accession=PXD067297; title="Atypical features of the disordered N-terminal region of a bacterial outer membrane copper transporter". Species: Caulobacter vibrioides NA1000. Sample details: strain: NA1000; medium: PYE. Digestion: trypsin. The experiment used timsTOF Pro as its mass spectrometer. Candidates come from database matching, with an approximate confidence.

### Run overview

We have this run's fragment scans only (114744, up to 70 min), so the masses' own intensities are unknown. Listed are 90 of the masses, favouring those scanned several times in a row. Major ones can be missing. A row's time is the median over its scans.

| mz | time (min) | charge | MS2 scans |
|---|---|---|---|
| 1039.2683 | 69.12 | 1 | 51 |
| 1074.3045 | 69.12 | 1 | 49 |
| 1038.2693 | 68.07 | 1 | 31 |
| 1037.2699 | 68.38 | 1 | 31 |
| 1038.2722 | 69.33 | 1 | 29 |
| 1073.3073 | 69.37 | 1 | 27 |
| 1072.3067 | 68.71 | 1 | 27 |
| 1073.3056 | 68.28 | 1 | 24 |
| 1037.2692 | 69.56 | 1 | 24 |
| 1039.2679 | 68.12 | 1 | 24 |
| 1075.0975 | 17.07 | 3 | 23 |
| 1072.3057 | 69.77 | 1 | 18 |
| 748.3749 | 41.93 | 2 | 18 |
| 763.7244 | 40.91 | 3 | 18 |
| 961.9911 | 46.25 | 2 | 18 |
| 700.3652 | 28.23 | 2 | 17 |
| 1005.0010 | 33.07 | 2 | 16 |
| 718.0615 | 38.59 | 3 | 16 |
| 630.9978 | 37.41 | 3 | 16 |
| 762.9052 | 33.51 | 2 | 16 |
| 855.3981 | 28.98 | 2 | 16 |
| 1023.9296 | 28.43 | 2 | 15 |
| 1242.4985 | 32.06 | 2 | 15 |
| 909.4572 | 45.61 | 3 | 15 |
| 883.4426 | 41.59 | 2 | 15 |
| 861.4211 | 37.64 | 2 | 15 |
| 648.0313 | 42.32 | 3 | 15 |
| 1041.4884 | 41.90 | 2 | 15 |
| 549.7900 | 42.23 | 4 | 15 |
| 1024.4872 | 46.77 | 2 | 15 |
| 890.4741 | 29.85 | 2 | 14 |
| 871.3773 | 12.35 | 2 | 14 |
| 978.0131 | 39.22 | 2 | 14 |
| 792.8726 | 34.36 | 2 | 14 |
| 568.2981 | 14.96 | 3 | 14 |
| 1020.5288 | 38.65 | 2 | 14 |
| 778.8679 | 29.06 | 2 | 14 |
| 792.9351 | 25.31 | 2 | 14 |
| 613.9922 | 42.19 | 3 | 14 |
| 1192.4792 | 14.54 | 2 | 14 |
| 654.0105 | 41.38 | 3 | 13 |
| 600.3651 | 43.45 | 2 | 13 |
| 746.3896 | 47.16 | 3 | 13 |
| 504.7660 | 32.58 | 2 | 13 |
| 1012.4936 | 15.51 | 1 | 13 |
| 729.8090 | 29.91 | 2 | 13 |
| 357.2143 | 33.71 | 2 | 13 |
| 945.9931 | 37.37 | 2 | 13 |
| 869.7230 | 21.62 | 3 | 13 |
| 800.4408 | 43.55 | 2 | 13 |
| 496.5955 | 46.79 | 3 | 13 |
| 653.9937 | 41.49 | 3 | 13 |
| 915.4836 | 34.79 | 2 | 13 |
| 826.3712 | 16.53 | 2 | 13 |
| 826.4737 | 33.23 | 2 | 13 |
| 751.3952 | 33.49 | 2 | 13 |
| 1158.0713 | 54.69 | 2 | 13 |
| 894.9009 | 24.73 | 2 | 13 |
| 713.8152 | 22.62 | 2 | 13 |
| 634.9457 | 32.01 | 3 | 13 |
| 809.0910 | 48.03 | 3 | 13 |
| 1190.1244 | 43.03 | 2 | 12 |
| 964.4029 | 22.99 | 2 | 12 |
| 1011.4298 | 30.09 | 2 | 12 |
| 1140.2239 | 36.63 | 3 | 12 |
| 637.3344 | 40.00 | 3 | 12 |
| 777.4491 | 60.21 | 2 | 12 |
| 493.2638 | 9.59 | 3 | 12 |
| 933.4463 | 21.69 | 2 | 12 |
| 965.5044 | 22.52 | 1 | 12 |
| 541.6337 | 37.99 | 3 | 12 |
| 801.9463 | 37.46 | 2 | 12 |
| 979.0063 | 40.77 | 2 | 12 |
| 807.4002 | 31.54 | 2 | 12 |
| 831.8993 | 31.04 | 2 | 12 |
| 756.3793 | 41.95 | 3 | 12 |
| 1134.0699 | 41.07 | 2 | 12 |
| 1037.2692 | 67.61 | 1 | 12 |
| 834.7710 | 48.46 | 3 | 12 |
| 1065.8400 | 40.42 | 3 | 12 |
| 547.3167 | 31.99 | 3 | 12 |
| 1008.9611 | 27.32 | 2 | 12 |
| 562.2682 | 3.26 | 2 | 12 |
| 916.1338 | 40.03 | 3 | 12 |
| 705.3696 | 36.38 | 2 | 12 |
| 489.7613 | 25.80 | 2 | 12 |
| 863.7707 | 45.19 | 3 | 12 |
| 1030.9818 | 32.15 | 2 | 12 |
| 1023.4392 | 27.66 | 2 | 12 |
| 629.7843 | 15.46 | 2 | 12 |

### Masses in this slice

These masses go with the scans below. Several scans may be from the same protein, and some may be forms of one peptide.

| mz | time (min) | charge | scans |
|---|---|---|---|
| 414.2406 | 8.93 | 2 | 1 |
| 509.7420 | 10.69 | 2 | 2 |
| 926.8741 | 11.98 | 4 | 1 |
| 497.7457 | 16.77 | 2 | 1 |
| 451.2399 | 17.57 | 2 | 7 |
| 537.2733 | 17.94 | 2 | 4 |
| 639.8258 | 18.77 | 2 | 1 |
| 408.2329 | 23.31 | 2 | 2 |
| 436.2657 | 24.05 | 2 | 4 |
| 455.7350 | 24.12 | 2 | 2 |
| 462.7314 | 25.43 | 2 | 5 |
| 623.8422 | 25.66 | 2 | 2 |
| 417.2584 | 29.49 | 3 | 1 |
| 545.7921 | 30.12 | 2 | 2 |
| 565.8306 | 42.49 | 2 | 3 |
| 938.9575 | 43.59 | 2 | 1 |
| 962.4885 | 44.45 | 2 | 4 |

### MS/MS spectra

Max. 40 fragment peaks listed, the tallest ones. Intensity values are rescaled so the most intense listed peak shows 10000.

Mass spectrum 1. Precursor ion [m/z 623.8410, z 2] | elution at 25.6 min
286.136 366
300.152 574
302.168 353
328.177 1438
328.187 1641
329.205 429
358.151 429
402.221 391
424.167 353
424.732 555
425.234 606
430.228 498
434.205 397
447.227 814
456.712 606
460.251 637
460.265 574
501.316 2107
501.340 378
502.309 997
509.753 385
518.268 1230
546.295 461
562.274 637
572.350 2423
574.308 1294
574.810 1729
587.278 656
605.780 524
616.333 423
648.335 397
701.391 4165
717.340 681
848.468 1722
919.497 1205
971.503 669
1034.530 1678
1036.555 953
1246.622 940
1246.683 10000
Assignments: 1246.683 = precursor, 701.391 = y6, 572.350 = y5, 501.316 = y4, 574.810 = y10 2+ isotope, 848.468 = y7, 1034.530 = y9, 328.187 = b3, 574.308 = y10 2+, 919.497 = y8, 460.251 = y8 2+, 425.234 = y7 2+ isotope, 424.732 = y7 2+, 546.295 = b5
Best candidate: VLDAFEAPTKR 99%
Source protein: M14 peptidase-family protein (CCNA_01036, A0A0H3C6B8)

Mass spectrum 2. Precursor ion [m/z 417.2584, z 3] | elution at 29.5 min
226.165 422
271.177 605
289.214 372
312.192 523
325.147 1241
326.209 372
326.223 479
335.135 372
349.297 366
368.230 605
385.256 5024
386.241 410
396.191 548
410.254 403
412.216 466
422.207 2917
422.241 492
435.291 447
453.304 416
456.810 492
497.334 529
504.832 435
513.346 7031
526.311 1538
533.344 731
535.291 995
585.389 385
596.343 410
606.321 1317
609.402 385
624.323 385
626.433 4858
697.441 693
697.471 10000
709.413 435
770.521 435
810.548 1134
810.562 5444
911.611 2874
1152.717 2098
Assignments: 697.471 = y6, 513.346 = y4, 810.562 = y7, 385.256 = y3, 626.433 = y5, 422.207 = b5-H2O, 911.611 = y8, 1152.717 = y11, 606.321 = b7-H2O, 535.291 = b6-H2O, 533.344 = y10 2+, 271.177 = y2-NH3, 368.230 = y3-NH3, 312.192 = int PTI, 504.832 = y9 2+, 609.402 = y5-NH3
Best candidate: PSGPTIALKPIR 99%
Source protein: M14 peptidase-family protein (CCNA_01036, A0A0H3C6B8)

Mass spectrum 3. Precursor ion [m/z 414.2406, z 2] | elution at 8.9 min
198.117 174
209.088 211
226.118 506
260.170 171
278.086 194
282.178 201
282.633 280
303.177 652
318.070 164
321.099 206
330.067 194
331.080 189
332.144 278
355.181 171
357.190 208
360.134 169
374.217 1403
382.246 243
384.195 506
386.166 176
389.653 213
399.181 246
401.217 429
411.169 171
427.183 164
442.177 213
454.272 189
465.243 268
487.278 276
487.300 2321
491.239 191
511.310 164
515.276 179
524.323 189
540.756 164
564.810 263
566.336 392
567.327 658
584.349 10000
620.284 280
Assignments: 584.349 = y6, 487.300 = y5, 374.217 = y4, 567.327 = y6-NH3, 303.177 = y3, 226.118 = b2-H2O, 357.190 = y4-NH3, 454.272 = b4
Best candidate: DKPLAGAR 99%
Source protein: M14 peptidase-family protein (CCNA_01036, A0A0H3C6B8)

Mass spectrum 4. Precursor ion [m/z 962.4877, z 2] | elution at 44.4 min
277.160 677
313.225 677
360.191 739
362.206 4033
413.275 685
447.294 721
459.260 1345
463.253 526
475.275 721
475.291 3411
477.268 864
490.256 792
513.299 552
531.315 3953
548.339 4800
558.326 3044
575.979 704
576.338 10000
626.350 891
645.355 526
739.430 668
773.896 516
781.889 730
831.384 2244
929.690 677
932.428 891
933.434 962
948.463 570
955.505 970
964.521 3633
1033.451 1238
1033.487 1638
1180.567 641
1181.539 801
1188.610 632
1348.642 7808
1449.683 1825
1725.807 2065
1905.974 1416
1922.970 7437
Assignments: 576.338 = b5, 1348.642 = y12, 362.206 = b3, 475.291 = b4, 558.326 = b5-H2O, 831.384 = y7, 1725.807 = y15, 1449.683 = y13, 1033.487 = y9, 933.434 = y8 isotope, 932.428 = y8, 477.268 = int VYLT, 490.256 = y4, 781.889 = y14 2+, 447.294 = a4, 1180.567 = y10
Best candidate: VVYLTPAFTTPDEDLSR 99%
Source protein: Adenosylmethionine-8-amino-7-oxononanoate aminotransferase (bioA, A0A0H3C742)

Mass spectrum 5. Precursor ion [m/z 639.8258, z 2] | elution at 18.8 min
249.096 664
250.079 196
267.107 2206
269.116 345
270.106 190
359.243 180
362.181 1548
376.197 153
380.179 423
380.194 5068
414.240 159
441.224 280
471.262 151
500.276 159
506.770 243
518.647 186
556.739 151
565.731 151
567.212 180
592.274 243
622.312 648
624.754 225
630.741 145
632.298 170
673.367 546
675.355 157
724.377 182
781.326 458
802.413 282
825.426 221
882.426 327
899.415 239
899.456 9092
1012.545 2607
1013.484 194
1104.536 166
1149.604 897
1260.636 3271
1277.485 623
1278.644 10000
Assignments: 1278.644 = precursor, 899.456 = y8, 380.194 = b3, 1012.545 = y9, 267.107 = b2, 362.181 = b3-H2O, 1149.604 = y10, 249.096 = b2-H2O, 673.367 = y6, 882.426 = y8-NH3, 802.413 = y7, 441.224 = y8-H2O 2+, 506.770 = y9 2+, 359.243 = y3, 1104.536 = b10, 471.262 = y4-NH3
Best candidate: EHLPENAEIAR 99%
Source protein: Uncharacterized protein (CCNA_01929, A0A0H3C938)

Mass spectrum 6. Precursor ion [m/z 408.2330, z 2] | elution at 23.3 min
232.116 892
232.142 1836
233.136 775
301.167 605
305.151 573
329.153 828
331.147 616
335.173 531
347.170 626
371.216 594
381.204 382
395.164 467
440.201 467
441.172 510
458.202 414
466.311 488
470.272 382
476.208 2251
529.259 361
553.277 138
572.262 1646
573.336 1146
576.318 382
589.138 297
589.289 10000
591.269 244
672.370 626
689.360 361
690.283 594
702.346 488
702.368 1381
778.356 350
Assignments: 589.289 = y5, 476.208 = y4, 232.142 = y2, 572.262 = y5-NH3, 702.368 = y6, 329.153 = y3-H2O, 347.170 = y3, 458.202 = y4-H2O
Best candidate: LILEDGR 99%
Source protein: Adenosylmethionine-8-amino-7-oxononanoate aminotransferase (bioA, A0A0H3C742)

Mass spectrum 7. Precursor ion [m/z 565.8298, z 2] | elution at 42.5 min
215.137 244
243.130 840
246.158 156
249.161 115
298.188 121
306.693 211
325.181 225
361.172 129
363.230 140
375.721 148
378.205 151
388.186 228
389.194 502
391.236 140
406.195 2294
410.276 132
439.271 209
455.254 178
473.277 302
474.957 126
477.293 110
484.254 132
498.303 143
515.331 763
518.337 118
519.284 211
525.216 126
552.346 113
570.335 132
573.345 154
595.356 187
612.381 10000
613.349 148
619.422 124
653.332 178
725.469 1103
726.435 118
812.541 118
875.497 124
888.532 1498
Assignments: 612.381 = y6, 406.195 = b3, 888.532 = y8, 725.469 = y7, 243.130 = b2, 515.331 = y5, 215.137 = a2, 388.186 = b3-H2O, 306.693 = y6 2+, 519.284 = b4, 595.356 = y6-NH3, 378.205 = a3, 498.303 = y5-NH3, 363.230 = y7 2+
Best candidate: ELYIPGAVLR 90%
Source protein: M14 peptidase-family protein (CCNA_01036, A0A0H3C6B8)

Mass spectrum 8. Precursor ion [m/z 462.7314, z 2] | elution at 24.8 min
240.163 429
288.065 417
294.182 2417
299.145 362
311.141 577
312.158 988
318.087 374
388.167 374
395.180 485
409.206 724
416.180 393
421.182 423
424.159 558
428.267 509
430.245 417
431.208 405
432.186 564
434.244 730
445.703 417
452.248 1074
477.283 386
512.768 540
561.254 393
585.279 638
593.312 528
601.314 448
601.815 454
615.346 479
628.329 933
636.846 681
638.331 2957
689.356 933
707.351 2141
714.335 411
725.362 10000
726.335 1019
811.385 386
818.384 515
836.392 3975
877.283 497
Assignments: 725.362 = y6, 836.392 = y7-NH3, 638.331 = y5, 294.182 = y2, 707.351 = y6-H2O, 452.248 = y4, 434.244 = y4-H2O, 432.186 = int SWGT
Best candidate: AQSWGTFK 99%
Source protein: M14 peptidase-family protein (CCNA_01036, A0A0H3C6B8)

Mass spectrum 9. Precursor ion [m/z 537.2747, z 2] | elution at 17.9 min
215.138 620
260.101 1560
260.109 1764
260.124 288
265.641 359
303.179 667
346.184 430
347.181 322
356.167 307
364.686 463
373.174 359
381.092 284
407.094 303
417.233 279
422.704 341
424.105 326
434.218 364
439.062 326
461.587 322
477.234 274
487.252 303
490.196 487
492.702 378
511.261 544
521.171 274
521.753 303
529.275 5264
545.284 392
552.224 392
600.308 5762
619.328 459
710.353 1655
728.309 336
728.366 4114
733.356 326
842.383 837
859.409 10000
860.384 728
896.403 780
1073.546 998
Assignments: 859.409 = y7, 600.308 = y5, 529.275 = y4, 728.366 = y6, 710.353 = y6-H2O, 1073.546 = precursor, 842.383 = y7-NH3, 303.179 = y2, 215.138 = b2, 511.261 = y4-H2O, 364.686 = y6 2+, 346.184 = b3, 545.284 = b5
Best candidate: TIMQAPEQR 99%
Source protein: M14 peptidase-family protein (CCNA_01036, A0A0H3C6B8)

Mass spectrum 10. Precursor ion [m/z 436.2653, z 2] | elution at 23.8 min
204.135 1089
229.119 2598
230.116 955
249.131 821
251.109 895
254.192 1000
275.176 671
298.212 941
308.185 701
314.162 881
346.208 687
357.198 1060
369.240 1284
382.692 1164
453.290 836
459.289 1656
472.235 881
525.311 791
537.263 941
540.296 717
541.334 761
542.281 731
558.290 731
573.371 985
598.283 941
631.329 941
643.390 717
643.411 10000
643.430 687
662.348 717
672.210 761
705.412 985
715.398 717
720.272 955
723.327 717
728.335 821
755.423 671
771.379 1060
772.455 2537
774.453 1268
Assignments: 643.411 = y7, 229.119 = b2, 772.455 = y8, 459.289 = y5, 204.135 = y2, 298.212 = int ALI, 346.208 = y4, 275.176 = y3, 755.423 = y8-NH3
Best candidate: VEALIAAGK 99%
Source protein: M14 peptidase-family protein (CCNA_01036, A0A0H3C6B8)

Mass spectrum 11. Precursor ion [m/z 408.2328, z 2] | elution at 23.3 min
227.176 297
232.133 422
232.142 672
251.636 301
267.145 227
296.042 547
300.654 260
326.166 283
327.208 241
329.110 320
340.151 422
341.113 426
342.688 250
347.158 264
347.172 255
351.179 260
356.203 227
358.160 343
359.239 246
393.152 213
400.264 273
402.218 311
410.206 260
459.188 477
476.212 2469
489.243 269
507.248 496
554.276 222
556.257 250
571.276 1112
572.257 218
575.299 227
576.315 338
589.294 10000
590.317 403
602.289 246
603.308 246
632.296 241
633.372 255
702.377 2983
The same precursor as scan 6 and at about the same time. Shared peaks include scan 6's y2, y3, y4, y5 and y6.
Assignments: 589.294 = y5, 702.377 = y6, 476.212 = y4, 571.276 = y5-H2O, 232.142 = y2, 459.188 = y4-NH3, 340.151 = int LED-H2O, 358.160 = int LED, 227.176 = b2, 347.172 = y3, 342.688 = y6-H2O 2+, 572.257 = y5-NH3
Best candidate: LILEDGR 98%
Source protein: Adenosylmethionine-8-amino-7-oxononanoate aminotransferase (bioA, A0A0H3C742)

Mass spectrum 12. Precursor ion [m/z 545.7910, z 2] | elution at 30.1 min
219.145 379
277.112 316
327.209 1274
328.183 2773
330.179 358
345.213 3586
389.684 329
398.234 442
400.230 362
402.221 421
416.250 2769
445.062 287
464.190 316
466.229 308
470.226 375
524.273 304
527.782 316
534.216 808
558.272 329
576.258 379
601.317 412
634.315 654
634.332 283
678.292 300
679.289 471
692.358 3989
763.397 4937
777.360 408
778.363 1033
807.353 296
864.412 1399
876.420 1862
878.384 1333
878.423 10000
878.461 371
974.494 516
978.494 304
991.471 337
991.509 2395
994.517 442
Compared with scan 1, the neutral mass is about 156.10 Da lighter. Recurring here: scan 1's b3. Moved by the same mass: that scan's y4 to 345.213 (y3 here), y5 to 416.250 (y4 here), y7 to 692.358 (y6 here), y8 to 763.397 (y7 here), y9 to 878.423 (y8 here).
Assignments: 878.423 = y8, 763.397 = y7, 692.358 = y6, 345.213 = y3, 328.183 = b3, 416.250 = y4, 991.509 = y9
Best candidate: VLDAFEAPTK 99%
Source protein: M14 peptidase-family protein (CCNA_01036, A0A0H3C6B8)

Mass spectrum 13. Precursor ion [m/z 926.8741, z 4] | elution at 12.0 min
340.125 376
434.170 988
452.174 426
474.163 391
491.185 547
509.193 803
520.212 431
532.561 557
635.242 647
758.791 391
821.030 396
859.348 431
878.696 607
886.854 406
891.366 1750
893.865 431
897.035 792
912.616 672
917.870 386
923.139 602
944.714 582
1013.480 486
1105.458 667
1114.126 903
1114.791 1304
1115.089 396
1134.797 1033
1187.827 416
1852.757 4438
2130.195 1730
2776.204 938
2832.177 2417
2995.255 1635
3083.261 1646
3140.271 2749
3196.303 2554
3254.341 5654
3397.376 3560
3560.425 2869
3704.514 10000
Assignments: no ion series assigned
Best candidate: no confident match

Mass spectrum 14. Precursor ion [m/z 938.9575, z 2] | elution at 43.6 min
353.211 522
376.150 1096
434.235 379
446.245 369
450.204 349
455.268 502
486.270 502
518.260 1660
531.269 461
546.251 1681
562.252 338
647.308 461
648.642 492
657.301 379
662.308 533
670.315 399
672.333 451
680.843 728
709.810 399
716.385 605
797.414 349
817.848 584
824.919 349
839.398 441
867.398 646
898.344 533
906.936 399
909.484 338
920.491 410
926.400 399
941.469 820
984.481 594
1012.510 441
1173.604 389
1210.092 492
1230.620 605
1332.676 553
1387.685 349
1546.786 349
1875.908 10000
Assignments: 546.251 = b5, 518.260 = a5, 867.398 = b8, 1230.620 = y11, 647.308 = b6, 839.398 = a8, 1173.604 = y10, 434.235 = y4, 909.484 = y8
Best candidate: APYDVTGYTLAYQMGVK 90%
Source protein: M14 peptidase-family protein (CCNA_01036, A0A0H3C6B8)

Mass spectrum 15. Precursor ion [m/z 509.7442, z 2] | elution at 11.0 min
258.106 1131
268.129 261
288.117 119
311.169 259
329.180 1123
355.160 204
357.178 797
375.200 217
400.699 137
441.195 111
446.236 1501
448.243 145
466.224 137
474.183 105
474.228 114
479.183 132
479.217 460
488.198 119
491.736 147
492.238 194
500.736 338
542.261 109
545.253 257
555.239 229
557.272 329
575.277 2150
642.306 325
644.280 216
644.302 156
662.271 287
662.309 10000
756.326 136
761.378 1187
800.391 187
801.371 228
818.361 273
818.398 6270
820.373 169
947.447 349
Assignments: 662.309 = y6, 818.398 = y8, 575.277 = y5, 446.236 = y4, 761.378 = y7, 258.106 = b3, 329.180 = a4, 357.178 = b4, 947.447 = y9, 500.736 = precursor-H2O 2+, 557.272 = y5-H2O, 555.239 = b6-H2O, 801.371 = y8-NH3, 375.200 = y3, 644.280 = b7, 800.391 = y8-H2O, 644.302 = y6-H2O, 400.699 = y8-H2O 2+, 288.117 = int SEA, 474.228 = y9 2+
Best candidate: AEGVSEAEAR 99%
Source protein: M14 peptidase-family protein (CCNA_01036, A0A0H3C6B8)

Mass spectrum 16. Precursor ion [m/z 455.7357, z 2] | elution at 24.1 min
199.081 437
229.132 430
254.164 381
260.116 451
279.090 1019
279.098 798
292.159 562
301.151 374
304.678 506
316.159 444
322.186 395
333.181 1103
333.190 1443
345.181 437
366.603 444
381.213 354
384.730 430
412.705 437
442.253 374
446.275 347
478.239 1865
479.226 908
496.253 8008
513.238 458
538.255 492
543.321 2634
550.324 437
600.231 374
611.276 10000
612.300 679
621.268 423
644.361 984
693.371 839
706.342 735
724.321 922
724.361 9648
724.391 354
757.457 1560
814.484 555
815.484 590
Assignments: 611.276 = y5, 724.361 = y6, 496.253 = y4, 478.239 = y4-H2O, 333.190 = y3, 479.226 = y4-NH3, 279.098 = int DY, 706.342 = y6-H2O, 316.159 = y3-NH3
Best candidate: SVLDYASR 99%
Source protein: M14 peptidase-family protein (CCNA_01036, A0A0H3C6B8)

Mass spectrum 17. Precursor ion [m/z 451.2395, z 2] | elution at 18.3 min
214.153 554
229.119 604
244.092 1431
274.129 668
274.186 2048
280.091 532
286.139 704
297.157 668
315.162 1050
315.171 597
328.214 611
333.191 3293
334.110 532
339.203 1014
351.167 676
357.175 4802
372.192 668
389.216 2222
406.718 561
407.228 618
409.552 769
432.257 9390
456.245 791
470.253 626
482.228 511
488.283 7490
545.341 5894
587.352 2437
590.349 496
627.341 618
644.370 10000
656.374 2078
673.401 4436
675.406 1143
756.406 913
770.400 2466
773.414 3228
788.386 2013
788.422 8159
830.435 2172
Assignments: 644.370 = y6, 488.283 = y4, 773.414 = y7, 587.352 = y5, 389.216 = y3, 830.435 = y8, 274.186 = y2, 244.092 = int GEG, 286.139 = int EGV, 372.192 = y3-NH3, 627.341 = y6-NH3, 406.718 = y8-H2O 2+
Best candidate: AGEGVVDVR 99%
Source protein: Adenosylmethionine-8-amino-7-oxononanoate aminotransferase (bioA, A0A0H3C742)
Probable second peptide in the scan: IDQIVASR (2+, m/z 451.26): 229.119 = b2, 357.175 = b3, 432.257 = y4, 545.341 = y5, 673.401 = y6, 788.422 = y7

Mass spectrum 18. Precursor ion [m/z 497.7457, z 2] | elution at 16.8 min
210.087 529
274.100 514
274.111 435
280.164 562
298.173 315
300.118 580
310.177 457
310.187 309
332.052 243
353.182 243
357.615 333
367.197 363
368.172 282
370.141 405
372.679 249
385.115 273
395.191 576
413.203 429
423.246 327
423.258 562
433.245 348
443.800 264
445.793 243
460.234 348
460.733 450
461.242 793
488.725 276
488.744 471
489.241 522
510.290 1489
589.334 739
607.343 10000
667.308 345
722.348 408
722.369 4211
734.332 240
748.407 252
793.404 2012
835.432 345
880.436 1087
Assignments: 607.343 = y5, 722.369 = y6, 793.404 = y7, 510.290 = y4, 880.436 = y8, 589.334 = y5-H2O, 300.118 = int DPS, 280.164 = int PSL-H2O, 423.258 = y3, 489.241 = precursor-H2O 2+ isotope, 274.100 = int SAD, 488.744 = precursor-H2O 2+, 310.177 = y2, 413.203 = int DPSL, 667.308 = b8-H2O, 298.173 = int PSL
Best candidate: GGSADPSLYK 99%
Source protein: M14 peptidase-family protein (CCNA_01036, A0A0H3C6B8)

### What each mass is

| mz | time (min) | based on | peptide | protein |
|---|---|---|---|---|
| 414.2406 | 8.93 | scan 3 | DKPLAGAR | M14 peptidase-family protein (A0A0H3C6B8) |
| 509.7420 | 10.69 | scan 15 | AEGVSEAEAR | M14 peptidase-family protein (A0A0H3C6B8) |
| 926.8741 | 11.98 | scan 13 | unknown | - |
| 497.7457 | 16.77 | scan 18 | GGSADPSLYK | M14 peptidase-family protein (A0A0H3C6B8) |
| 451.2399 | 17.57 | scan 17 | AGEGVVDVR | bioA |
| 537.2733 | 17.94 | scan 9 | TIMQAPEQR | M14 peptidase-family protein (A0A0H3C6B8) |
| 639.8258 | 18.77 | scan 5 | EHLPENAEIAR | Uncharacterized protein (A0A0H3C938) |
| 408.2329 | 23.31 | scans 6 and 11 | LILEDGR | bioA |
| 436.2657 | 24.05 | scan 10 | VEALIAAGK | M14 peptidase-family protein (A0A0H3C6B8) |
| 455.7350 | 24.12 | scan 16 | SVLDYASR | M14 peptidase-family protein (A0A0H3C6B8) |
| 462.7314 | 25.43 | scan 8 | AQSWGTFK | M14 peptidase-family protein (A0A0H3C6B8) |
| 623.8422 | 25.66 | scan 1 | VLDAFEAPTKR | M14 peptidase-family protein (A0A0H3C6B8) |
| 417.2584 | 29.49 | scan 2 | PSGPTIALKPIR | M14 peptidase-family protein (A0A0H3C6B8) |
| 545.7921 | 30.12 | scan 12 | VLDAFEAPTK | M14 peptidase-family protein (A0A0H3C6B8) |
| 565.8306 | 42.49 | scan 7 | ELYIPGAVLR | M14 peptidase-family protein (A0A0H3C6B8) |
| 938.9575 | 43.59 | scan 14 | APYDVTGYTLAYQMGVK | M14 peptidase-family protein (A0A0H3C6B8) |
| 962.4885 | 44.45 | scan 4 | VVYLTPAFTTPDEDLSR | bioA |

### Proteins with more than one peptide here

- Scans 1, 2, 3, 7, 8, 9, 10, 12, 14, 15, 16 and 18: 12 peptides of M14 peptidase-family protein (CCNA_01036, A0A0H3C6B8). These scans cover residues 137-146, 399-406, 438-473, 557-573, 577-587, 679-690, 832-841 and 927-934 of its 949 residues.
- Scans 4, 6, 11 and 17: 3 peptides of Adenosylmethionine-8-amino-7-oxononanoate aminotransferase (bioA, A0A0H3C742). These scans cover residues 38-44, 348-356 and 392-408 of its 420 residues.